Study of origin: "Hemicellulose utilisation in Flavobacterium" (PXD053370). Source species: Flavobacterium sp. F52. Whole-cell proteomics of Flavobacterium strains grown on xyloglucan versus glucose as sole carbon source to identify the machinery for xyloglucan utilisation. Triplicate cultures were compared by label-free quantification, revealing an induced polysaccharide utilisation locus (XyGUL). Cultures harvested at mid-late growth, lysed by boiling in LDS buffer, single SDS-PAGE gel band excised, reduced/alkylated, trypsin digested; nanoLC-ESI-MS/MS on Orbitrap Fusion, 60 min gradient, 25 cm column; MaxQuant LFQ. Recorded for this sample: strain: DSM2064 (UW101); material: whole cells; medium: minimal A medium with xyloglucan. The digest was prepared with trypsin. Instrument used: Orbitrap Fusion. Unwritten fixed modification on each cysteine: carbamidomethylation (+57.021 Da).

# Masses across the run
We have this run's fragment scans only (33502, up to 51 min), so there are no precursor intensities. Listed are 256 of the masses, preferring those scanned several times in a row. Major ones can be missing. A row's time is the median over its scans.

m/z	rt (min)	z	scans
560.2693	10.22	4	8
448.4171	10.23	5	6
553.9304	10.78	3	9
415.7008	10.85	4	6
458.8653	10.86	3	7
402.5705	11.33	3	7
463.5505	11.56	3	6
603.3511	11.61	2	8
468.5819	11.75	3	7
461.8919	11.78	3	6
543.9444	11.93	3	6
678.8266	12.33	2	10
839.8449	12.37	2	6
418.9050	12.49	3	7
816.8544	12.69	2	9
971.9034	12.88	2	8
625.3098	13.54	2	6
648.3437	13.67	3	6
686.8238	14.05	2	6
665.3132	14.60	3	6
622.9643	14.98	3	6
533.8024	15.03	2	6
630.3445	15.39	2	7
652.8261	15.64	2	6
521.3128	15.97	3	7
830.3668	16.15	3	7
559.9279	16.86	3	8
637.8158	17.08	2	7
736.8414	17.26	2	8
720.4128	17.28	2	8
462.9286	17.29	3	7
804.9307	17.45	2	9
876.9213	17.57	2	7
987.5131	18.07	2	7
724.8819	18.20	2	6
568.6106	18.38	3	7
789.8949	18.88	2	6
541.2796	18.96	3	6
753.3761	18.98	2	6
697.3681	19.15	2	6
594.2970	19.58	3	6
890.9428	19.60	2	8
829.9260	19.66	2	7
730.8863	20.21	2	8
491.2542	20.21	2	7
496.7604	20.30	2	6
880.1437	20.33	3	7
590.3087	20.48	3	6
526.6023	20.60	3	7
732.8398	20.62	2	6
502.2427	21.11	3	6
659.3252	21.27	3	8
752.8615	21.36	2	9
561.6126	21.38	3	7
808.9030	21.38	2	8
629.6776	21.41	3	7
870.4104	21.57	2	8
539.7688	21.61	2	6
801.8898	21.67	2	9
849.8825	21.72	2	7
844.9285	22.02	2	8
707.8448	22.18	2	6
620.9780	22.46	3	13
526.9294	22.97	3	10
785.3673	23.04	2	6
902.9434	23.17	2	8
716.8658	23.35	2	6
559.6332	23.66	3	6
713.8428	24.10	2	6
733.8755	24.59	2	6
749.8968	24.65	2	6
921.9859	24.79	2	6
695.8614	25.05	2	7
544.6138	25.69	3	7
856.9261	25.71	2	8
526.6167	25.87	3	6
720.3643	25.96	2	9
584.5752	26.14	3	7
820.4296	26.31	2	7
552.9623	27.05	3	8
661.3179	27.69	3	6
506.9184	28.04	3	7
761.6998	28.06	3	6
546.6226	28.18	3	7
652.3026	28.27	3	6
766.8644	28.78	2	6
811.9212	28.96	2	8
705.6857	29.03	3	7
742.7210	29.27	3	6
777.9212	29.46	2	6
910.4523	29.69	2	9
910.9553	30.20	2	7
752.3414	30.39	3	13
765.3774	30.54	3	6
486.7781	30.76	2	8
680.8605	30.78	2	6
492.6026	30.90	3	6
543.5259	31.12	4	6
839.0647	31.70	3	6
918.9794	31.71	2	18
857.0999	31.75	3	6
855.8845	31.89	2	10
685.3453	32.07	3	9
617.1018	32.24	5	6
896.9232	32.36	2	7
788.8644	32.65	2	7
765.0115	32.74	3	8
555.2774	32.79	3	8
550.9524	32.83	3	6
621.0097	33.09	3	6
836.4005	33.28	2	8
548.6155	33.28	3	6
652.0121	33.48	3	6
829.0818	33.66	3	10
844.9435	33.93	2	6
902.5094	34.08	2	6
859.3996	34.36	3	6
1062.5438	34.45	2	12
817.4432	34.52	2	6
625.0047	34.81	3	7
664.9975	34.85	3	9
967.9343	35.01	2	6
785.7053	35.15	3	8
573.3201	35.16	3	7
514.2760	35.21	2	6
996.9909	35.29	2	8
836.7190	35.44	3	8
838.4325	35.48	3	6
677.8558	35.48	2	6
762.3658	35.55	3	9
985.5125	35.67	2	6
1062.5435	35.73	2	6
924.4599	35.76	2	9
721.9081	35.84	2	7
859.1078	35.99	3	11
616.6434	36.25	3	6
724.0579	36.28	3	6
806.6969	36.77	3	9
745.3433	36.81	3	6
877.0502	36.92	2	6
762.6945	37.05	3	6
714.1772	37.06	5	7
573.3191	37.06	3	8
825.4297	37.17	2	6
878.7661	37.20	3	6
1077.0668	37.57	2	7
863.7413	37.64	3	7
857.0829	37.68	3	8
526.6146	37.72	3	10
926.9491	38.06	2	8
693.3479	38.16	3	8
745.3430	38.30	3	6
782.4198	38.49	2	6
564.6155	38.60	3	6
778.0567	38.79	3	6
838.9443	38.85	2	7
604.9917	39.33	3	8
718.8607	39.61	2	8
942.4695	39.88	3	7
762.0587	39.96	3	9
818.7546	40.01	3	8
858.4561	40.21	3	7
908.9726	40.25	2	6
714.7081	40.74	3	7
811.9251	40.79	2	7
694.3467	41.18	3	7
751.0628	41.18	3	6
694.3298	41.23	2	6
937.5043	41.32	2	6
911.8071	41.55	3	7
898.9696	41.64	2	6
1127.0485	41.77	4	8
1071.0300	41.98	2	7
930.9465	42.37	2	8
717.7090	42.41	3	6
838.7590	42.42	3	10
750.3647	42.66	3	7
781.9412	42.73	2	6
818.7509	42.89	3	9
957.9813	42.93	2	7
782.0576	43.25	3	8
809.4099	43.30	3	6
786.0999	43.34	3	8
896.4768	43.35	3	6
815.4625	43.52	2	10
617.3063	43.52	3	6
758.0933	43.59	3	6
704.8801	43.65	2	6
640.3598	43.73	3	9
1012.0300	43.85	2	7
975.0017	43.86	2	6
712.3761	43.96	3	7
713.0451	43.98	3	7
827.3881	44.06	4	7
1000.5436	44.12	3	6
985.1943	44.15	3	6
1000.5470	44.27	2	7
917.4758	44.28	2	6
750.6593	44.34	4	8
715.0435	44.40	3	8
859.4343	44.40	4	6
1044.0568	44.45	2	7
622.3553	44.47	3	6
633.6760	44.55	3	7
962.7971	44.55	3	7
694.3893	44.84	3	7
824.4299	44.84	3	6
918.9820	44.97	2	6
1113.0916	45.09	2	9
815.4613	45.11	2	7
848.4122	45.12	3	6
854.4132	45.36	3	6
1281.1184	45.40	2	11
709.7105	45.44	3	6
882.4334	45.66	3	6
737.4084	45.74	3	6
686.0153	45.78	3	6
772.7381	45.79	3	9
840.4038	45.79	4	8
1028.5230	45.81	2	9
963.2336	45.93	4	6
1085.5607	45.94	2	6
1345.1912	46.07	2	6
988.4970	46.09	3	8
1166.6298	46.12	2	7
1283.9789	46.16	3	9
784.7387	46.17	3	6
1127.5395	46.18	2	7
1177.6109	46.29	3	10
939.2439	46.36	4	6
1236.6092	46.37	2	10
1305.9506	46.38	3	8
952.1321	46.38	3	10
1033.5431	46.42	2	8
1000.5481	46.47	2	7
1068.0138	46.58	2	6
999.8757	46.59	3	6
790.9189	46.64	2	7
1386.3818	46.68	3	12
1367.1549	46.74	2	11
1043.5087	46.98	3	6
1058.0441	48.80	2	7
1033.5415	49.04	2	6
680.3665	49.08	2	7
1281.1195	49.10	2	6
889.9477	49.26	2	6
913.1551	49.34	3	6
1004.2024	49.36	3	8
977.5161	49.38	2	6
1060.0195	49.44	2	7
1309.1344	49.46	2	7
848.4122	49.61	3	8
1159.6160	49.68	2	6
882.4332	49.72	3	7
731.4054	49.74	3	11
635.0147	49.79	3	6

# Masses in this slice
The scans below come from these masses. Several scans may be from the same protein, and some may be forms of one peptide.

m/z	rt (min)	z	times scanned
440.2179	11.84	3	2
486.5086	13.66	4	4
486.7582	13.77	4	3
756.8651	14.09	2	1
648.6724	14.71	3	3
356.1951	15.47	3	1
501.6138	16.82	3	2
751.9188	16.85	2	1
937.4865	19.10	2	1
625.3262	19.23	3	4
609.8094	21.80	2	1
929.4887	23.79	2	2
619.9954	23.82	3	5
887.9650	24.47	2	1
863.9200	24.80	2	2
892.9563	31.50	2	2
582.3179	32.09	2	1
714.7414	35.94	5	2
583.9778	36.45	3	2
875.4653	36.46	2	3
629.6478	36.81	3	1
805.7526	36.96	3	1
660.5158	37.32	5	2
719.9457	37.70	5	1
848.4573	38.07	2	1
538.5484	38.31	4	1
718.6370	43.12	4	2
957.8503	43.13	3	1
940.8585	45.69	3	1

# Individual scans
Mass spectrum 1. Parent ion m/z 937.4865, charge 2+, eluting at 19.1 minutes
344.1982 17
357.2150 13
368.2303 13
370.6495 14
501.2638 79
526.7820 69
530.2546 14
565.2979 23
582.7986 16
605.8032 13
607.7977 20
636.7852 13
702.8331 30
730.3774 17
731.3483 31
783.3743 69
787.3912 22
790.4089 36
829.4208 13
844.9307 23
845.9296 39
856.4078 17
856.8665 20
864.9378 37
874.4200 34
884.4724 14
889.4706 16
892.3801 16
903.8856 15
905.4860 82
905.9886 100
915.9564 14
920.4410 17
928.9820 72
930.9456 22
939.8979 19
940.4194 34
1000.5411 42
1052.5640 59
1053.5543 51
Candidates:
  GKVTDQTGSPLPGATVM(ox)AK (prob. 90%)
Fragment ions: b4-H2O = 368.2303, b5 = 501.2638, y5 = 565.2979, b12-NH3^2+ = 582.7986, b7 = 730.3774, b8 = 787.3912, y8 = 790.4089, y17^2+ = 844.9307, b9-H2O = 856.4078, b9 = 874.4200, parent-CH4SO^2+ = 905.4860, parent-CH4SO^2+ isotope = 905.9886, y10 = 1000.5411

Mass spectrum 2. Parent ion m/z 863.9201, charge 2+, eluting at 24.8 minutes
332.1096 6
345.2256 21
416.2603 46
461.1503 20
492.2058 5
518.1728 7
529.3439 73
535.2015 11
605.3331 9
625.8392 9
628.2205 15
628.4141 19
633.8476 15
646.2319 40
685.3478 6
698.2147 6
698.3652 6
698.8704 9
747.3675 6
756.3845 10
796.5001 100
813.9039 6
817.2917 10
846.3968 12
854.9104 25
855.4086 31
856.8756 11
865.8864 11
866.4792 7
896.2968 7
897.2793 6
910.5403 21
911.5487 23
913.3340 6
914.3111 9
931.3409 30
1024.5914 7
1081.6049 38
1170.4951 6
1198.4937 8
Candidates:
  TDDEGQGNNPAVIAAVR (prob. 99%)
Fragment ions: b3 = 332.1096, y3 = 345.2256, y4 = 416.2603, b4 = 461.1503, b5 = 518.1728, y5 = 529.3439, y12^2+ = 605.3331, b6-H2O = 628.2205, y6 = 628.4141, y13^2+ = 633.8476, b6 = 646.2319, y14^2+ = 698.3652, y14^2+ isotope = 698.8704, y15-NH3^2+ = 747.3675, y8 = 796.5001, b8 = 817.2917, parent-H2O^2+ = 854.9104, parent-NH3^2+ = 855.4086, y9 = 910.5403, y9 isotope = 911.5487, b9-H2O = 913.3340, b9-NH3 = 914.3111, b9 = 931.3409, y10 = 1024.5914, y11 = 1081.6049, a12 = 1170.4951, b12 = 1198.4937

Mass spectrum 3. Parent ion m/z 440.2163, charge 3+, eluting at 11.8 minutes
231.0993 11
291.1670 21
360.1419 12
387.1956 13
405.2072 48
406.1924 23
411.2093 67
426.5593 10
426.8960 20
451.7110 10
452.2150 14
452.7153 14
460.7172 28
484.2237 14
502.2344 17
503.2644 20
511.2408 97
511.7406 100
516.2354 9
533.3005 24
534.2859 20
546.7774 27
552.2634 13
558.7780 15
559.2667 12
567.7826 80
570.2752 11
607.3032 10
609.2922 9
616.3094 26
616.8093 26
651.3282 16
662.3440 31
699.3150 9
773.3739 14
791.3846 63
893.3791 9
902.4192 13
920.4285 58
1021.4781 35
Candidates:
  SPLTEEEKNSGK (prob. 90%)
Fragment ions: y3 = 291.1670, y4-H2O = 387.1956, y4 = 405.2072, y11^3+ = 411.2093, y8-H2O^2+ = 451.7110, y8^2+ = 460.7172, y9-H2O^2+ = 502.2344, y9^2+ = 511.2408, y9^2+ isotope = 511.7406, y5 = 533.3005, y10-H2O^2+ = 558.7780, y10-NH3^2+ = 559.2667, y10^2+ = 567.7826, internal PLTEE = 570.2752, y11-H2O^2+ = 607.3032, y11^2+ = 616.3094, y11^2+ isotope = 616.8093, y6 = 662.3440, internal PLTEEE = 699.3150, y7-H2O = 773.3739, y7 = 791.3846, y8-H2O = 902.4192, y8 = 920.4285, y9 = 1021.4781

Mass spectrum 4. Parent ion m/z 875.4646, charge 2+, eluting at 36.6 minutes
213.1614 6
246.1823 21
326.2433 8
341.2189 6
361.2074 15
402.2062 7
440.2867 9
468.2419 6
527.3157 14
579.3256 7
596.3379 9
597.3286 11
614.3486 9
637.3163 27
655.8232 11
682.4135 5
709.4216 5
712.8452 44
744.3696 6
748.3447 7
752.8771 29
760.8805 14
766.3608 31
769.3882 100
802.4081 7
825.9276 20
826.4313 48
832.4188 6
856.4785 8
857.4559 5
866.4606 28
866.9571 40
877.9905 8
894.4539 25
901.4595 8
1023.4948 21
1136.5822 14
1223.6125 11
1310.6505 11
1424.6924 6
Candidates:
  VLLNSSIEKEFEDVK (prob. 99%)
Fragment ions: b2 = 213.1614, y2 = 246.1823, b3 = 326.2433, internal LLN = 341.2189, y3 = 361.2074, b4 = 440.2867, b5 = 527.3157, b6-H2O = 596.3379, b6-NH3 = 597.3286, b6 = 614.3486, y5 = 637.3163, y11^2+ = 655.8232, b7-H2O = 709.4216, y12^2+ = 712.8452, b13-NH3^2+ = 744.3696, y6-H2O = 748.3447, b13^2+ = 752.8771, y13-NH3^2+ = 760.8805, y6 = 766.3608, y13^2+ = 769.3882, b14^2+ = 802.4081, y14^2+ = 825.9276, b8 = 856.4785, parent-H2O^2+ = 866.4606, parent-NH3^2+ = 866.9571, y7 = 894.4539, y8 = 1023.4948, y9 = 1136.5822, y10 = 1223.6125, y11 = 1310.6505, y12 = 1424.6924

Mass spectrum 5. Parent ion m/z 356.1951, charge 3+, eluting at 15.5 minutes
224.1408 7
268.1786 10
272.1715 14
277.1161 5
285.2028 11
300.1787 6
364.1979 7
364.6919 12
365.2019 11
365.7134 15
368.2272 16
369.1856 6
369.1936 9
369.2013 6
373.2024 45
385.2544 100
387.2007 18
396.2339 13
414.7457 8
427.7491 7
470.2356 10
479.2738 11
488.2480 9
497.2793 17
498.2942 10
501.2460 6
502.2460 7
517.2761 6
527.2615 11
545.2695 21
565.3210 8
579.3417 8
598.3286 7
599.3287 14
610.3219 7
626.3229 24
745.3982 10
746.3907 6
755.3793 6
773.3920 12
Candidates:
  RKPDEFFK (prob. 90%)
Fragment ions: b2-NH3 = 268.1786, b2 = 285.2028, b6^2+ = 387.2007, b4-H2O = 479.2738, b4 = 497.2793, a5 = 598.3286, b5 = 626.3229, a6 = 745.3982, b6-H2O = 755.3793, b6 = 773.3920

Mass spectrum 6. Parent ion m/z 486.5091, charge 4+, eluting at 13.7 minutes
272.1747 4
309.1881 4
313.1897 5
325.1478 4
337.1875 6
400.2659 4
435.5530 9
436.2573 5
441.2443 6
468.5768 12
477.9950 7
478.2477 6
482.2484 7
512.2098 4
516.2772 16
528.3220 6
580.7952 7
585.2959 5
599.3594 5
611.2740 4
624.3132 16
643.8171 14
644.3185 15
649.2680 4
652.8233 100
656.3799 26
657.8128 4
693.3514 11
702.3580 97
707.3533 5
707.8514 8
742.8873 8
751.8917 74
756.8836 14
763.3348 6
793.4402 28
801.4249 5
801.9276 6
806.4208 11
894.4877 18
Candidates:
  NLNVVVGSEHTHGAQKPR (prob. 99%)
Fragment ions: b3-NH3 = 325.1478, y3 = 400.2659, y12^3+ = 435.5530, b4 = 441.2443, y13^3+ = 468.5768, parent-NH3^4+ = 482.2484, y9^2+ = 516.2772, y4 = 528.3220, y10^2+ = 580.7952, y5 = 599.3594, y11^2+ = 624.3132, y12-H2O^2+ = 643.8171, b12^2+ = 644.3185, y12^2+ = 652.8233, y6 = 656.3799, y13-H2O^2+ = 693.3514, y13^2+ = 702.3580, y14-H2O^2+ = 742.8873, y14^2+ = 751.8917, y7 = 793.4402, y15^2+ = 801.4249, y15^2+ isotope = 801.9276, y8 = 894.4877

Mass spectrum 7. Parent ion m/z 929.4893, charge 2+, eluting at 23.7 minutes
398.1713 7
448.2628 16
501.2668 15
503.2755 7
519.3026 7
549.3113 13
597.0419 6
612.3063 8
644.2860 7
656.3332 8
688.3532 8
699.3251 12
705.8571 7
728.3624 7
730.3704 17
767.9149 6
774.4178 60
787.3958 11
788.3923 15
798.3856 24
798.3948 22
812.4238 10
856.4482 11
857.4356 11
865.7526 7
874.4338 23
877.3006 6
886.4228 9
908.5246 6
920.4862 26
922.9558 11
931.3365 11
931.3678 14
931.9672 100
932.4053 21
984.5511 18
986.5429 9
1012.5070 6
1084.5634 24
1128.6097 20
Relative to scan 1, the neutral mass is about 15.99 Da lighter. The peaks in common include scan 1's b5, b7, b8 and b9. Moved by the same mass: scan 1's y5 to 549.3113, y8 to 774.4178, y10 to 984.5511.
Candidates:
  GKVTDQTGSPLPGATVMAK (prob. 90%)
Fragment ions: y4 = 448.2628, b5 = 501.2668, y5 = 549.3113, b6-NH3 = 612.3063, b15^2+ = 705.8571, y15-NH3^2+ = 728.3624, b7 = 730.3704, y8 = 774.4178, b8 = 787.3958, b18^2+ = 856.4482, b9 = 874.4338, parent-H2O^2+ = 920.4862, y10 = 984.5511, b11 = 1084.5634, y12 = 1128.6097

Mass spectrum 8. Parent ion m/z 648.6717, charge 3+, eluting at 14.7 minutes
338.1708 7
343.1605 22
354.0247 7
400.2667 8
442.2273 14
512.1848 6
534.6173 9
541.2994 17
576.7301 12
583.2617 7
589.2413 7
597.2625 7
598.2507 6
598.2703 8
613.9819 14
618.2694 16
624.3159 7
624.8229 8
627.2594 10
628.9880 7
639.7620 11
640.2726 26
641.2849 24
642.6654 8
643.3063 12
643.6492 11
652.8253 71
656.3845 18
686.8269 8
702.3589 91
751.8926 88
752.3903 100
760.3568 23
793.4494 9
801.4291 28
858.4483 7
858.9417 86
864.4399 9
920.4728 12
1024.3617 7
Relative to scan 6, this peptide measures about 0.99 Da heavier. The peaks in common include that scan's y3, y6, y7, y11^2+, y12^2+, y13^2+, y14^2+ and y15^2+. Shifted by that mass: that scan's b4 to 442.2273.
Candidates:
  NLN(deam)VVVGSEHTHGAQKPR (prob. 65%)
  N(deam)LNVVVGSEHTHGAQKPR (prob. 30%)
Too few site-determining ions to place the modification firmly.
Fragment ions (first sequence): b3 = 343.1605, y3 = 400.2667, b4 = 442.2273, y15^3+ = 534.6173, b5 = 541.2994, y11^2+ = 624.3159, y11^2+ isotope = 624.8229, parent-H2O^3+ = 642.6654, y12^2+ = 652.8253, y6 = 656.3845, y13^2+ = 702.3589, y14^2+ = 751.8926, y14^2+ isotope = 752.3903, y7 = 793.4494, y15^2+ = 801.4291, y16^2+ = 858.9417

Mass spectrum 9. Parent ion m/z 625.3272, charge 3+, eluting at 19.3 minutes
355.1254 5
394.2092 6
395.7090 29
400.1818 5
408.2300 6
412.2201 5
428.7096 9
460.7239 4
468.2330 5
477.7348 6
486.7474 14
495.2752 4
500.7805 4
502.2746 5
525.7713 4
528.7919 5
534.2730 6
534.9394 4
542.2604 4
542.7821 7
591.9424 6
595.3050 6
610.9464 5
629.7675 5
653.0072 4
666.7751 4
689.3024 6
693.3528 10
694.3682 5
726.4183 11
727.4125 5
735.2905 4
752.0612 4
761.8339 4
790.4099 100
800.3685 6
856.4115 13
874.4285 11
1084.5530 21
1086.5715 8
Compared with scan 7, the neutral mass is about 16.00 Da heavier. Shared peaks include that scan's b9 and b11. Shifted by that mass: scan 7's y8 to 790.4099.
Candidates:
  GKVTDQTGSPLPGATVM(ox)AK (prob. 60%)
Fragment ions: y8^2+ = 395.7090, b9-H2O^2+ = 428.7096, b10-NH3^2+ = 477.7348, y10^2+ = 500.7805, b11-NH3^2+ = 534.2730, b11^2+ = 542.7821, y7 = 693.3528, y8 = 790.4099, b9-H2O = 856.4115, b9 = 874.4285, b11 = 1084.5530

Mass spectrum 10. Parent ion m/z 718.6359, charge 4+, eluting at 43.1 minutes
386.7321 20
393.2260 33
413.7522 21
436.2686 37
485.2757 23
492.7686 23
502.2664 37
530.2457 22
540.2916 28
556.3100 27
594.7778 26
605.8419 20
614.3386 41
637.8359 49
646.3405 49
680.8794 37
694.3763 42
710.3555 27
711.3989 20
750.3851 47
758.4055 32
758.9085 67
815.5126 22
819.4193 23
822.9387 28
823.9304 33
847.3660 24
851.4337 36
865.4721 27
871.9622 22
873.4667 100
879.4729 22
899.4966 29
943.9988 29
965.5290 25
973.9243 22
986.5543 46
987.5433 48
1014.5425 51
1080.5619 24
Candidates:
  KIKDDSLVDPYIQELQLNLEQIEK (prob. 90%)
Fragment ions: y8-NH3^2+ = 485.2757, internal PYIQ = 502.2664, b10^2+ = 556.3100, y10-NH3^2+ = 605.8419, b11^2+ = 637.8359, y5 = 646.3405, b12^2+ = 694.3763, b13^2+ = 758.4055, b14^2+ = 822.9387, y14-H2O^2+ = 871.9622, y7 = 873.4667, b15^2+ = 879.4729, y8 = 986.5543, b9 = 1014.5425

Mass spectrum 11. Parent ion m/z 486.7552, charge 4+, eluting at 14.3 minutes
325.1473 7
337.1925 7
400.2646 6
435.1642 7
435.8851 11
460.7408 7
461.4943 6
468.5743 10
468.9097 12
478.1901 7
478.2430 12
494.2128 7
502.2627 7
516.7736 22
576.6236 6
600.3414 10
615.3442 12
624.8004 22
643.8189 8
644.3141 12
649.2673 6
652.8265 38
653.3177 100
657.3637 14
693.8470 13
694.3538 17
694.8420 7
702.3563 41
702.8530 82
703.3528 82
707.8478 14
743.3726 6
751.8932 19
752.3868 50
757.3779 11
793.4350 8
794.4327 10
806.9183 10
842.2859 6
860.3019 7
Compared with scan 6, the neutral mass is about 0.98 Da heavier. The peaks in common include scan 6's b12^2+ and y3. Shifted by that mass, divided by the ion's charge: that scan's y5 to 600.3414, y6 to 657.3637, y7 to 794.4327, y9^2+ to 516.7736, y11^2+ to 624.8004.
Candidates:
  NLNVVVGSEHTHGAQ(deam)KPR (prob. 95%)
Fragment ions: b3-NH3 = 325.1473, y3 = 400.2646, y12^3+ = 435.8851, y13^3+ = 468.9097, y9^2+ = 516.7736, y5 = 600.3414, y11^2+ = 624.8004, b12^2+ = 644.3141, y12^2+ = 653.3177, y6 = 657.3637, y13-H2O^2+ = 693.8470, y13-H2O^2+ isotope = 694.3538, y13^2+ = 702.8530, y13^2+ isotope = 703.3528, y14-H2O^2+ = 743.3726, y14^2+ = 752.3868, y7 = 794.4327

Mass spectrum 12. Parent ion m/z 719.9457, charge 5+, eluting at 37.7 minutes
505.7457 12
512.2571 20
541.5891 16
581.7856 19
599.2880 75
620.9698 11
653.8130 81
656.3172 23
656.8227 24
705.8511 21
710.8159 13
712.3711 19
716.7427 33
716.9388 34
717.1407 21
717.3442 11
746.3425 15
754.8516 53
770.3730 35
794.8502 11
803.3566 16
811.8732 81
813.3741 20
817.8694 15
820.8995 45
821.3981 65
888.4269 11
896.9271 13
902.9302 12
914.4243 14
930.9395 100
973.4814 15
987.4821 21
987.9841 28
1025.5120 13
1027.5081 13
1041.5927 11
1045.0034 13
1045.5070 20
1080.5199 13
Candidates:
  (+26)-DREITEGSIFHVETYGLNAMGSHANQLSAHER (prob. 60%)
Fragment ions: b9-NH3^2+ = 505.7457, y4 = 512.2571, y15^3+ = 541.5891, y10^2+ = 581.7856, y5 = 599.2880, b16^3+ = 620.9698, y12^2+ = 653.8130, b11^2+ = 656.3172, b11^2+ isotope = 656.8227, b12^2+ = 705.8511, y13-NH3^2+ = 710.8159, y6 = 712.3711, y14-NH3^2+ = 746.3425, y14^2+ = 754.8516, b6 = 770.3730, y15-NH3^2+ = 803.3566, y15^2+ = 811.8732, b14^2+ = 820.8995, b14^2+ isotope = 821.3981, y17-NH3^2+ = 888.4269, y17^2+ = 896.9271, b8 = 914.4243, b16^2+ = 930.9395, b17^2+ = 987.4821, b17^2+ isotope = 987.9841, y9 = 1025.5120, b9 = 1027.5081

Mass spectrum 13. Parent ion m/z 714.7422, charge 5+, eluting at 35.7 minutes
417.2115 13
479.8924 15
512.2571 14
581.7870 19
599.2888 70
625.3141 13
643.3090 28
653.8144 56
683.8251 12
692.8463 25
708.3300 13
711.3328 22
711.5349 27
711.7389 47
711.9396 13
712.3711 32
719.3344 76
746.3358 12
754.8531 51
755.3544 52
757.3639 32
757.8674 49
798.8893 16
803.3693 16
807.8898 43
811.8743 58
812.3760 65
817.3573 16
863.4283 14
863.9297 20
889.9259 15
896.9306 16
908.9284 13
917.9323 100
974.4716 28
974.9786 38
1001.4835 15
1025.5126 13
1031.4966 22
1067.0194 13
Candidates:
  DREITEGSIFHVETYGLNAMGSHANQLSAHER (prob. 99%)
Fragment ions: y13^3+ = 479.8924, y4 = 512.2571, y10^2+ = 581.7870, y5 = 599.2888, b11^2+ = 643.3090, y12^2+ = 653.8144, b12^2+ = 692.8463, parent-NH3^5+ = 711.3328, parent-NH3^5+ isotope = 711.5349, parent-NH3^5+ 2nd isotope = 711.7389, parent-NH3^5+ 3rd isotope = 711.9396, y6 = 712.3711, y13^2+ = 719.3344, y14-NH3^2+ = 746.3358, y14^2+ = 754.8531, b20^3+ = 755.3544, b13^2+ = 757.3639, b13^2+ isotope = 757.8674, b14-H2O^2+ = 798.8893, b22^3+ = 803.3693, b14^2+ = 807.8898, y15^2+ = 811.8743, y15^2+ isotope = 812.3760, y17^2+ = 896.9306, b16-H2O^2+ = 908.9284, b16^2+ = 917.9323, b17^2+ = 974.4716, b17^2+ isotope = 974.9786, b9 = 1001.4835, y9 = 1025.5126, b18^2+ = 1031.4966, b19^2+ = 1067.0194

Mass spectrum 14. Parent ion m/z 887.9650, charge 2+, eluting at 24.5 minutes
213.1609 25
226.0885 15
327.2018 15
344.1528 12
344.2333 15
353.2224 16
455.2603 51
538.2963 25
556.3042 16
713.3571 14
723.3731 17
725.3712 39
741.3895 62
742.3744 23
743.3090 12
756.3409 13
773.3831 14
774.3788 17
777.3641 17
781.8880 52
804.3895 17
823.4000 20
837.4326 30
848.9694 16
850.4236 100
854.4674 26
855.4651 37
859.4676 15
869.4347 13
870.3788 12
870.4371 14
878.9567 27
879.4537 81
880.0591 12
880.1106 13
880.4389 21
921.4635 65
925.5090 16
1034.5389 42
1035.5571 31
Candidates:
  IVNQTNALAGSTTESLR (prob. 90%)
Fragment ions: b2 = 213.1609, b3 = 327.2018, internal NQT = 344.1528, b4 = 455.2603, b5-H2O = 538.2963, b5 = 556.3042, b7-H2O = 723.3731, b7 = 741.3895, y15-NH3^2+ = 773.3831, y15^2+ = 781.8880, b8-NH3 = 837.4326, y8 = 850.4236, b8 = 854.4674, parent-H2O^2+ = 878.9567, parent-NH3^2+ = 879.4537, y9 = 921.4635, b9 = 925.5090, y10 = 1034.5389

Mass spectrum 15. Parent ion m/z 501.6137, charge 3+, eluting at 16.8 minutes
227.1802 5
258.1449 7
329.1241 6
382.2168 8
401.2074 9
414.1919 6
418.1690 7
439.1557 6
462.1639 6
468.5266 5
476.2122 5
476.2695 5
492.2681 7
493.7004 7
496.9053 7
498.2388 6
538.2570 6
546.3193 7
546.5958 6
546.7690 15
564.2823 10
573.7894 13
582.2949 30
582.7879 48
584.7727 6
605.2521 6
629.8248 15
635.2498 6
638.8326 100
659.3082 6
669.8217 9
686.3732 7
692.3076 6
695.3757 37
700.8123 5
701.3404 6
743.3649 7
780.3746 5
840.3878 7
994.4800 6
Candidates:
  ILLAVNHEHTVEK (prob. 90%)
Fragment ions: y2-H2O = 258.1449, y4 = 476.2695, y9-NH3^2+ = 538.2570, y9^2+ = 546.7690, y10^2+ = 582.2949, y11-H2O^2+ = 629.8248, y11^2+ = 638.8326, y12-H2O^2+ = 686.3732, y12^2+ = 695.3757

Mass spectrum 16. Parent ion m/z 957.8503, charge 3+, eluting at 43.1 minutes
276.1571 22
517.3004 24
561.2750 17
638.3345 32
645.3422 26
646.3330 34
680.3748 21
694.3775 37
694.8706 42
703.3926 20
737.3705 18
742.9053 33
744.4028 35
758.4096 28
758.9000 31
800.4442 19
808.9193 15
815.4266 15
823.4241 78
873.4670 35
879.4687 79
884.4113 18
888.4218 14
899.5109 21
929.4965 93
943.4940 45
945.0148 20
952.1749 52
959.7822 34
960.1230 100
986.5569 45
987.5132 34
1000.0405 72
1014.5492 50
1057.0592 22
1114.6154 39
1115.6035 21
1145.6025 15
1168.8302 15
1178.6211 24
Same neutral mass as scan 10, at another charge and at about the same time. Shared peaks include that scan's b9, b12^2+, b13^2+, b15^2+, y5, y7 and y8.
Candidates:
  KIKDDSLVDPYIQELQLNLEQIEK (prob. 99%)
Fragment ions: y2 = 276.1571, y4 = 517.3004, y5 = 646.3330, b12^2+ = 694.3775, y12^2+ = 742.9053, b13^2+ = 758.4096, b7 = 800.4442, y7 = 873.4670, b15^2+ = 879.4687, b8 = 899.5109, y15^2+ = 929.4965, b16^2+ = 943.4940, parent-NH3^3+ = 952.1749, y8 = 986.5569, b17^2+ = 1000.0405, b9 = 1014.5492, b18^2+ = 1057.0592, y9 = 1114.6154

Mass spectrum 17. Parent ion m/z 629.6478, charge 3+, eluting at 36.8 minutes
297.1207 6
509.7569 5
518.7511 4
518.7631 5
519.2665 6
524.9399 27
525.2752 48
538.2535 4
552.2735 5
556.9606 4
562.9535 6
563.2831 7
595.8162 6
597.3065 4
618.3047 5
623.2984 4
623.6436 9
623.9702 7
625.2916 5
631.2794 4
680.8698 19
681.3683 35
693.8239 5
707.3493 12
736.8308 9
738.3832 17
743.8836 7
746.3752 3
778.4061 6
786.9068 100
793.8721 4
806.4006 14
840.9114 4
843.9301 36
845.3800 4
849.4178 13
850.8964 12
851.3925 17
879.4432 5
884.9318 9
Candidates:
  EANPDGIRDIVEQQFR (prob. 99%)
Fragment ions: b3-H2O = 297.1207, y13^3+ = 524.9399, y13^3+ isotope = 525.2752, y14^3+ = 562.9535, y14^3+ isotope = 563.2831, y9^2+ = 595.8162, parent-H2O^3+ = 623.6436, parent-NH3^3+ = 623.9702, y11^2+ = 680.8698, y5 = 707.3493, y12^2+ = 738.3832, y13^2+ = 786.9068, y14^2+ = 843.9301, y15^2+ = 879.4432

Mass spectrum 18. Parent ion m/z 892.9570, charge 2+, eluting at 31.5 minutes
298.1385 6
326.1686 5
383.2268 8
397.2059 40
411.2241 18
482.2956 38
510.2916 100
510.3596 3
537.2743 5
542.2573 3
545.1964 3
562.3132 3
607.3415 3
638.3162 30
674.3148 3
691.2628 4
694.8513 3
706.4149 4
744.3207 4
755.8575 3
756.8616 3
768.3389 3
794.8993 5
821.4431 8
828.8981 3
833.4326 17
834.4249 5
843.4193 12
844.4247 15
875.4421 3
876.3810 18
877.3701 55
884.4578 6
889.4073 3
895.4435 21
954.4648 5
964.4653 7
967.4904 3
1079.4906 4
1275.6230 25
Candidates:
  VPEALPVDMPSSTVQSK (prob. 99%)
Fragment ions: internal PEA = 298.1385, b3 = 326.1686, b4 = 397.2059, internal PEAL = 411.2241, a5 = 482.2956, b5 = 510.2916, y5 = 562.3132, b6 = 607.3415, y12^2+ = 638.3162, y13^2+ = 694.8513, b7 = 706.4149, y15^2+ = 794.8993, b8 = 821.4431, y8 = 833.4326, y16-H2O^2+ = 834.4249, y16^2+ = 843.4193, parent-NH3^2+ = 884.4578, y9 = 964.4653, y10 = 1079.4906, y12 = 1275.6230

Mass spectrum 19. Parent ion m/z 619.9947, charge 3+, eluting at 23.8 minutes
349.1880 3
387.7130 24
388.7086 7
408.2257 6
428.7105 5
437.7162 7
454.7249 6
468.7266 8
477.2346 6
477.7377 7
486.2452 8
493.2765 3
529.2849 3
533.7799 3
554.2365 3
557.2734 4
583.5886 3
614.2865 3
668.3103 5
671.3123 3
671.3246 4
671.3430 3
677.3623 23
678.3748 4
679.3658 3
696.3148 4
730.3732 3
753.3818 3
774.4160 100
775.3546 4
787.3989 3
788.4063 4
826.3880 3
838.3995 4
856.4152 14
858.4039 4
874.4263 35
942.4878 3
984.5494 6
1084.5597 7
Same neutral mass as scan 7, in a different charge state and at about the same time. The peaks in common include scan 7's b7, b8, b9, b11, y8 and y10.
Candidates:
  GKVTDQTGSPLPGATVMAK (prob. 90%)
Fragment ions: y3 = 349.1880, y8^2+ = 387.7130, b9-H2O^2+ = 428.7105, b9^2+ = 437.7162, b10-H2O^2+ = 477.2346, b10-NH3^2+ = 477.7377, b10^2+ = 486.2452, b11-H2O^2+ = 533.7799, internal PGATVM = 557.2734, y7 = 677.3623, y14^2+ = 679.3658, b7 = 730.3732, y8 = 774.4160, b8 = 787.3989, b9-H2O = 856.4152, b9 = 874.4263, y10 = 984.5494, b11 = 1084.5597

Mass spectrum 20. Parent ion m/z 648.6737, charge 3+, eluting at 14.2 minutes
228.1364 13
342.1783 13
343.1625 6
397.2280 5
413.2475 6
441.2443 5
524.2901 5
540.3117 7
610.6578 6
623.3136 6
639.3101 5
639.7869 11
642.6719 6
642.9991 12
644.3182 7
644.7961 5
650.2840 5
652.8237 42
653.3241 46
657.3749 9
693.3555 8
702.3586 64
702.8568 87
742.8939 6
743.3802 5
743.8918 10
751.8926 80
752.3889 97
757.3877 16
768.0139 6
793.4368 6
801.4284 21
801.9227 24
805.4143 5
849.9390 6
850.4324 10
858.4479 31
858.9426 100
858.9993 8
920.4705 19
The same neutral mass as scan 11, in a different charge state and at about the same time. Recurring here: scan 11's b12^2+, y6, y12^2+, y13^2+ and y14^2+.
Candidates:
  NLNVVVGSEHTHGAQ(deam)KPR (prob. 65%)
  NLNVVVGSEHTHGAQKPR via the M+1 peak (prob. 15%)
The extra dalton could be deamidation or an isotope peak.
Fragment ions (first sequence): b2 = 228.1364, b3 = 342.1783, b4 = 441.2443, b5 = 540.3117, y17^3+ = 610.6578, parent-H2O^3+ = 642.6719, parent-NH3^3+ = 642.9991, b12^2+ = 644.3182, y12-NH3^2+ = 644.7961, y12^2+ = 653.3241, y6 = 657.3749, y13^2+ = 702.8568, y14-H2O^2+ = 743.3802, y14^2+ = 752.3889, y15^2+ = 801.9227, y16-H2O^2+ = 849.9390, y16-NH3^2+ = 850.4324, y16^2+ = 858.9426

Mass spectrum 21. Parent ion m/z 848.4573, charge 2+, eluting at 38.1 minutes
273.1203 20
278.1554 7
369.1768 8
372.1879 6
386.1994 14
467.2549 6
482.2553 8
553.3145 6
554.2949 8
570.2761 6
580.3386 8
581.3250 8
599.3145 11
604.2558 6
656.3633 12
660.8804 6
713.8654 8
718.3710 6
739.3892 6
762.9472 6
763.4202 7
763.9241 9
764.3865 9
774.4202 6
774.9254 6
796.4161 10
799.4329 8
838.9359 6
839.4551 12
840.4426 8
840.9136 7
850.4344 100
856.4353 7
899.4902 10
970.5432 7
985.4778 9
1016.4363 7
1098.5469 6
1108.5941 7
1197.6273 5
Candidates:
  GNTILVIEHNMDVIK (prob. 90%)
Fragment ions: b3 = 273.1203, b4-NH3 = 369.1768, b4 = 386.1994, b5-NH3 = 482.2553, b6-H2O = 580.3386, b6-NH3 = 581.3250, y10^2+ = 599.3145, parent-H2O^2+ = 839.4551, y7 = 856.4353, y8 = 985.4778, y9 = 1098.5469, y10 = 1197.6273

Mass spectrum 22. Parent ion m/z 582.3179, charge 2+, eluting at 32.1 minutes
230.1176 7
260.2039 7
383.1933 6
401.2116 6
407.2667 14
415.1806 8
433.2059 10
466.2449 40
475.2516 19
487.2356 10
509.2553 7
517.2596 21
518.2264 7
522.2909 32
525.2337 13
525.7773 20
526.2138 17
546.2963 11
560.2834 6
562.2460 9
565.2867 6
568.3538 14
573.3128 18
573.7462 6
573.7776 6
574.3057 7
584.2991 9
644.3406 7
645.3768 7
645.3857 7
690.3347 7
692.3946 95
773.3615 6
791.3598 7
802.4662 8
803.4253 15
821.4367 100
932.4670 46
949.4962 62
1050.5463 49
Candidates:
  ITQEGLDFIK (prob. 99%)
Fragment ions: y3 = 407.2667, internal EGLD = 415.1806, internal GLDF = 433.2059, y8-H2O^2+ = 466.2449, y8^2+ = 475.2516, y9-NH3^2+ = 517.2596, y4 = 522.2909, y9^2+ = 525.7773, parent-H2O^2+ = 573.3128, y6 = 692.3946, y7-H2O = 803.4253, y7 = 821.4367, y8-NH3 = 932.4670, y8 = 949.4962, y9 = 1050.5463

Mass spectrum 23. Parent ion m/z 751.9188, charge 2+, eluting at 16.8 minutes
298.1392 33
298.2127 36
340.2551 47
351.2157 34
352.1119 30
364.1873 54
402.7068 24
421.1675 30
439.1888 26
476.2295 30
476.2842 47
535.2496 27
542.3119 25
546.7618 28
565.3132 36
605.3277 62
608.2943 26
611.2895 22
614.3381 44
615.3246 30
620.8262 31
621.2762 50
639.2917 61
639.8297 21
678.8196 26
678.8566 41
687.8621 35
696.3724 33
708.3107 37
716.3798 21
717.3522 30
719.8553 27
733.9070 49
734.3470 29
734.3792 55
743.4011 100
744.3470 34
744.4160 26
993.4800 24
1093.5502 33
Candidates:
  ILLAVNHEHTVEK (prob. 90%)
Fragment ions: b3 = 340.2551, b11^2+ = 614.3381, b12^2+ = 678.8566, parent-NH3^2+ = 743.4011, y8 = 993.4800

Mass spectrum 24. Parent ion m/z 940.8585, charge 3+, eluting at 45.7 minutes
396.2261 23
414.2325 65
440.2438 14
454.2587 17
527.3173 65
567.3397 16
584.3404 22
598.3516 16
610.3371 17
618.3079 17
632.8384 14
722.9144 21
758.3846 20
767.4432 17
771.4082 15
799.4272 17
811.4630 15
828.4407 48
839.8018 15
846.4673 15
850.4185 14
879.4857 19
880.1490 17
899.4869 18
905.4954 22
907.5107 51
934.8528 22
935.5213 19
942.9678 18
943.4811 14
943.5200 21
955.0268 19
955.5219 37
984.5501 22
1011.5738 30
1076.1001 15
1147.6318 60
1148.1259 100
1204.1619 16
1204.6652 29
Candidates:
  LATQIGSQLVGVLYILDEPSIGLHQR (prob. 90%)
Fragment ions: b4-H2O = 396.2261, b4 = 414.2325, y3 = 440.2438, y8^2+ = 454.2587, b5 = 527.3173, b6 = 584.3404, y5 = 610.3371, y11^2+ = 632.8384, b8 = 799.4272, y24^3+ = 879.4857, y16^2+ = 905.4954, y8 = 907.5107, parent-H2O^3+ = 934.8528, y17^2+ = 955.0268, y17^2+ isotope = 955.5219, b10 = 1011.5738, y21^2+ = 1147.6318, y21^2+ isotope = 1148.1259, y22^2+ = 1204.1619, y22^2+ isotope = 1204.6652

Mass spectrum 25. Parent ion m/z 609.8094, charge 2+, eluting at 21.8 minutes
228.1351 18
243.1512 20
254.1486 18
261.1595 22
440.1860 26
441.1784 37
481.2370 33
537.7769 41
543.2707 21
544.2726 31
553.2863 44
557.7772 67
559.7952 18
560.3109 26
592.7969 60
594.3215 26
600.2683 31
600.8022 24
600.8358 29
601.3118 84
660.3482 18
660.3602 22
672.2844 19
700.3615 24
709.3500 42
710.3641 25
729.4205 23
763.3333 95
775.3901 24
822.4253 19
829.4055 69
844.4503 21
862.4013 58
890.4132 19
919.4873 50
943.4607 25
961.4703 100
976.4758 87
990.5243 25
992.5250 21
Candidates:
  NKFEYYNIK (prob. 90%)
Fragment ions: y8-NH3^2+ = 544.2726, parent-H2O^2+ = 600.8022, y5 = 700.3615, y6 = 829.4055, y7 = 976.4758

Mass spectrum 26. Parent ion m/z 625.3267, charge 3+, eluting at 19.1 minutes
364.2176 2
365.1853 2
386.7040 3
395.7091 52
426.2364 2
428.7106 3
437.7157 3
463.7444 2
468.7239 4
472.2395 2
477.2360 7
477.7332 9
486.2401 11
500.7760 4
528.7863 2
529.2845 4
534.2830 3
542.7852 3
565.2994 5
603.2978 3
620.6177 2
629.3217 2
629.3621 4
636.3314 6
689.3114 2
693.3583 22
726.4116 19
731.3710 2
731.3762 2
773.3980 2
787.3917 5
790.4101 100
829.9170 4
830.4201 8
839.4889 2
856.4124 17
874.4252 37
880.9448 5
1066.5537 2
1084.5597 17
Same neutral mass as scan 1, at another charge and at about the same time. Recurring here: scan 1's b8, b9, y5 and y8.
Candidates:
  GKVTDQTGSPLPGATVM(ox)AK (prob. 99%)
Fragment ions: y3 = 365.1853, y8-H2O^2+ = 386.7040, y8^2+ = 395.7091, internal PGATV = 426.2364, b9-H2O^2+ = 428.7106, b9^2+ = 437.7157, b10-H2O^2+ = 477.2360, b10-NH3^2+ = 477.7332, b10^2+ = 486.2401, y10^2+ = 500.7760, b11^2+ = 542.7852, y5 = 565.2994, b6 = 629.3217, y7-CH4SO = 629.3621, y6 = 636.3314, y7 = 693.3583, y8-CH4SO = 726.4116, b8 = 787.3917, y8 = 790.4101, b9-H2O = 856.4124, b9 = 874.4252, b11-H2O = 1066.5537, b11 = 1084.5597

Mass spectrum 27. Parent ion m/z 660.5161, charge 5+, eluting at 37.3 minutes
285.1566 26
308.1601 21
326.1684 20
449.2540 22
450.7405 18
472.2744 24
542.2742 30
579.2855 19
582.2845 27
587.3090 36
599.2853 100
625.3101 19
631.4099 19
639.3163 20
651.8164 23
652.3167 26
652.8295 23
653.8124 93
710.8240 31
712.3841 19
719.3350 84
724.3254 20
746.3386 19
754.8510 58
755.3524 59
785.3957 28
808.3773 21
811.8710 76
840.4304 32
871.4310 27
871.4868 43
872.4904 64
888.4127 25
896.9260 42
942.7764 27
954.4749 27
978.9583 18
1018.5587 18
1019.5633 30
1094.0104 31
Against scan 13, the neutral mass is about 271.13 Da lighter. Shared peaks include scan 13's y5, y6, y12^2+, y13^2+, y14^2+, y15^2+ and y17^2+.
Candidates:
  EITEGSIFHVETYGLNAMGSHANQLSAHER (prob. 90%)
Fragment ions: internal GLN = 285.1566, b3-H2O = 326.1684, y16^3+ = 579.2855, y5 = 599.2853, y11^2+ = 625.3101, y12^2+ = 653.8124, y13-NH3^2+ = 710.8240, y6 = 712.3841, y13^2+ = 719.3350, y14-NH3^2+ = 746.3386, y14^2+ = 754.8510, y14^2+ isotope = 755.3524, y15^2+ = 811.8710, y7 = 840.4304, y17-NH3^2+ = 888.4127, y17^2+ = 896.9260, y26^3+ = 942.7764, y8 = 954.4749

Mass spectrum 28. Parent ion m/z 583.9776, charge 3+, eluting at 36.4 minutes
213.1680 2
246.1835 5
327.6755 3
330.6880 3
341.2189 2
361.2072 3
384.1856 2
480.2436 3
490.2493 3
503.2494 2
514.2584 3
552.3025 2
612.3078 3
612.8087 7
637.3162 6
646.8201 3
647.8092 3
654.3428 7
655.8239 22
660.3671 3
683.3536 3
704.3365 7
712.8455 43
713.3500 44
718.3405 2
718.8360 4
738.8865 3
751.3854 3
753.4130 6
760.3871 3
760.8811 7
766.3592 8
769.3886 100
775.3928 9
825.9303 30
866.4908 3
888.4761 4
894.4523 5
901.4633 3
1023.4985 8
The same neutral mass as scan 4, at another charge and at about the same time. Recurring here: scan 4's y5, y6, y7, y8, y11^2+, y12^2+, y13^2+ and y14^2+.
Candidates:
  VLLNSSIEKEFEDVK (prob. 99%)
Fragment ions: y2 = 246.1835, internal LLN = 341.2189, y3 = 361.2072, y4 = 490.2493, y8-H2O^2+ = 503.2494, y10^2+ = 612.3078, y5 = 637.3162, y11-H2O^2+ = 646.8201, y11^2+ = 655.8239, y12-NH3^2+ = 704.3365, y12^2+ = 712.8455, y12^2+ isotope = 713.3500, y13-H2O^2+ = 760.3871, y13-NH3^2+ = 760.8811, y6 = 766.3592, y13^2+ = 769.3886, y14^2+ = 825.9303, y7 = 894.4523, y8 = 1023.4985

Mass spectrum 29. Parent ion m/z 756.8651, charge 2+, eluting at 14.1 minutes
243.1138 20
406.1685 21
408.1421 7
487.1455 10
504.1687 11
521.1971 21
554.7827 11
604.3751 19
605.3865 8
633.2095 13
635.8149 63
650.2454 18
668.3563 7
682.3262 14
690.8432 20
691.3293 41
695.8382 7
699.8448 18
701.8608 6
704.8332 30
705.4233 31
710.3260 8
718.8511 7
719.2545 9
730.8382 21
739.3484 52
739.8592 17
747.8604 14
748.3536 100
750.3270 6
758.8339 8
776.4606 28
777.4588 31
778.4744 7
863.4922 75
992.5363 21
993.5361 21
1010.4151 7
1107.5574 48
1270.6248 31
Candidates:
  NQYDESATTSIKR (prob. 99%)
Fragment ions: b3 = 406.1685, internal YDE = 408.1421, b4-NH3 = 504.1687, b4 = 521.1971, y5 = 604.3751, b5-NH3 = 633.2095, y11^2+ = 635.8149, b5 = 650.2454, y12-H2O^2+ = 690.8432, y12-NH3^2+ = 691.3293, y12^2+ = 699.8448, y6 = 705.4233, b6-H2O = 719.2545, parent-H2O^2+ = 747.8604, parent-NH3^2+ = 748.3536, y7 = 776.4606, y8 = 863.4922, y9 = 992.5363, y9 isotope = 993.5361, y10 = 1107.5574, y11 = 1270.6248

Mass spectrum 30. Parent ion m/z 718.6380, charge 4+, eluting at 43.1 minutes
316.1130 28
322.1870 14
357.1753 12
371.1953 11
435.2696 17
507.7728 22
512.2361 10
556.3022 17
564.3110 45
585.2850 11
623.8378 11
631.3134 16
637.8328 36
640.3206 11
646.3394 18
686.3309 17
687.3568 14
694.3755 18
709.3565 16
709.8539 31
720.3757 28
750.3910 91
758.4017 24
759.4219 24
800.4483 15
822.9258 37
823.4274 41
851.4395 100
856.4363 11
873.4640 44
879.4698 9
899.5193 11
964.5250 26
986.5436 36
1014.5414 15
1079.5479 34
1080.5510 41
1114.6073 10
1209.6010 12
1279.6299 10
The same neutral mass as scan 16, at another charge and at about the same time. Shared peaks include that scan's b9, b12^2+, b13^2+, b15^2+, y5, y7, y8 and y9.
Candidates:
  KIKDDSLVDPYIQELQLNLEQIEK (prob. 99%)
Fragment ions: b9^2+ = 507.7728, b10^2+ = 556.3022, b11^2+ = 637.8328, y5 = 646.3394, b6 = 687.3568, b12^2+ = 694.3755, b13^2+ = 758.4017, y6 = 759.4219, b7 = 800.4483, b14^2+ = 822.9258, b14^2+ isotope = 823.4274, y7-NH3 = 856.4363, y7 = 873.4640, b15^2+ = 879.4698, b8 = 899.5193, y8 = 986.5436, b9 = 1014.5414, y9 = 1114.6073
Further peaks fit a co-eluting peptide: GVAEDLTWEIFR (2+, m/z 718.36): y2 = 322.1870, b4 = 357.1753, y3 = 435.2696, y4 = 564.3110, b6 = 585.2850, b7 = 686.3309, y5 = 750.3910, y6 = 851.4395, y7 = 964.5250, y8 = 1079.5479, y10 = 1279.6299

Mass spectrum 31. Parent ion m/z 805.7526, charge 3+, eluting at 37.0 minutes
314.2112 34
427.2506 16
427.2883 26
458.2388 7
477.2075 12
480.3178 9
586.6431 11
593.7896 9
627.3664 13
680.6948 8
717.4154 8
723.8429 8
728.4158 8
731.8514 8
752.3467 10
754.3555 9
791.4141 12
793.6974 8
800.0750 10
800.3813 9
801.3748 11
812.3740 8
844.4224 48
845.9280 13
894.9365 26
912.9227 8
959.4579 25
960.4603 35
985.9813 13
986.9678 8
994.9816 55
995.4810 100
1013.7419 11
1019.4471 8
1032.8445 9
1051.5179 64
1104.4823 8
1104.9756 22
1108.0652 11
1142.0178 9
Candidates:
  SLILAETPWLNDAQSEDEKKK (prob. 90%)
Fragment ions: b3 = 314.2112, internal ILAE = 427.2506, b4 = 427.2883, b5-H2O = 480.3178, b6 = 627.3664, b7 = 728.4158, parent-NH3^3+ = 800.0750, y14^2+ = 844.4224, y15^2+ = 894.9365, y16^2+ = 959.4579, y17-H2O^2+ = 985.9813, y17^2+ = 994.9816, y17^2+ isotope = 995.4810, y18^2+ = 1051.5179, y19^2+ = 1108.0652

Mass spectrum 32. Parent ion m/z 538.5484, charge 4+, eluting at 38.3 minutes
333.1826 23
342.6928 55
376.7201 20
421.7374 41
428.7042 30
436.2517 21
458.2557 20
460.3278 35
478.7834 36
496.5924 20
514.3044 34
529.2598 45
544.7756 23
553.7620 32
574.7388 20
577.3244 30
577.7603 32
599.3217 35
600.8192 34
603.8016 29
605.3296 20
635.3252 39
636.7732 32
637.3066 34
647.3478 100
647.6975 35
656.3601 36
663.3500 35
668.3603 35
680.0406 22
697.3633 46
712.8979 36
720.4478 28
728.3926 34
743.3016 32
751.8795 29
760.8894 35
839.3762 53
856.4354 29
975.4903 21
Against scan 21, the neutral mass is about 455.26 Da heavier. Shared peaks include scan 21's y7 and y10^2+. Shifted by that mass: scan 21's b3 to 728.3926 (b7 here).
Candidates:
  LVDKGNTILVIEHNMDVIK (prob. 90%)
Fragment ions: y10^2+ = 599.3217, y5 = 605.3296, y11-NH3^2+ = 647.3478, y18^3+ = 680.0406, b7 = 728.3926, y7 = 856.4354

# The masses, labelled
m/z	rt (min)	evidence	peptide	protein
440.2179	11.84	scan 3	SPLTEEEKNSGK	Quinol:cytochrome c oxidoreductase monoheme cytochrome subunit (A0ABY0L541)
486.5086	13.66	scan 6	NLNVVVGSEHTHGAQKPR	-
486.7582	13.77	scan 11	NLNVVVGSEHTHGAQ(deam)KPR	-
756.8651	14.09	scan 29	NQYDESATTSIKR	UvrABC system protein A (A0A444VX34)
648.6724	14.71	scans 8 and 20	NLN(deam)VVVGSEHTHGAQKPR (site uncertain)	-
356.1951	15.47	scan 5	RKPDEFFK	-
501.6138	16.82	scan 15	ILLAVNHEHTVEK	-
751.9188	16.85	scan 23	ILLAVNHEHTVEK	-
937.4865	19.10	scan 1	GKVTDQTGSPLPGATVM(ox)AK	-
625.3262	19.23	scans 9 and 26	GKVTDQTGSPLPGATVM(ox)AK	-
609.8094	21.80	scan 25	NKFEYYNIK	Tetratricopeptide repeat protein (A0A444VXD7)
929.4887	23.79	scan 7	GKVTDQTGSPLPGATVMAK	-
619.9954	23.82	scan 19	GKVTDQTGSPLPGATVMAK	-
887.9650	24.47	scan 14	IVNQTNALAGSTTESLR	lmrA
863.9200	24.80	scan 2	TDDEGQGNNPAVIAAVR	-
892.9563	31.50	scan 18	VPEALPVDMPSSTVQSK	-
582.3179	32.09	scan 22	ITQEGLDFIK	-
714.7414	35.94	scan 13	DREITEGSIFHVETYGLNAMGSHANQLSAHER	Quinol:cytochrome c oxidoreductase monoheme cytochrome subunit (A0ABY0L541)
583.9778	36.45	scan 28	VLLNSSIEKEFEDVK	-
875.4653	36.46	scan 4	VLLNSSIEKEFEDVK	-
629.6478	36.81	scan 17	EANPDGIRDIVEQQFR	-
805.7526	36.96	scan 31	SLILAETPWLNDAQSEDEKKK	-
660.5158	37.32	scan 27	EITEGSIFHVETYGLNAMGSHANQLSAHER	Quinol:cytochrome c oxidoreductase monoheme cytochrome subunit (A0ABY0L541)
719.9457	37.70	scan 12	(+26)-DREITEGSIFHVETYGLNAMGSHANQLSAHER (uncertain)	Quinol:cytochrome c oxidoreductase monoheme cytochrome subunit (A0ABY0L541), if the peptide is right
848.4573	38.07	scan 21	GNTILVIEHNMDVIK	UvrABC system protein A (A0A444VX34)
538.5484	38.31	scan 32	LVDKGNTILVIEHNMDVIK	UvrABC system protein A (A0A444VX34)
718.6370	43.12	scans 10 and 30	KIKDDSLVDPYIQELQLNLEQIEK	-
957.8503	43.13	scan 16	KIKDDSLVDPYIQELQLNLEQIEK	-
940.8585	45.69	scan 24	LATQIGSQLVGVLYILDEPSIGLHQR	UvrABC system protein A (A0A444VX34)

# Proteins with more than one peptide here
- Scans 3, 13 and 27: 3 peptides of Quinol:cytochrome c oxidoreductase monoheme cytochrome subunit (SAMN02927916_0281, A0ABY0L541, Flavobacterium anhuiense). These scans cover residues 88-99 and 136-167 of its 181 residues. Scan 12 may belong here too.
- Scans 21, 24, 29 and 32: 4 peptides of UvrABC system protein A (NU08_2760, A0A444VX34, Flavobacterium anhuiense). These scans cover residues 386-398, 502-527 and 880-898 of its 943 residues.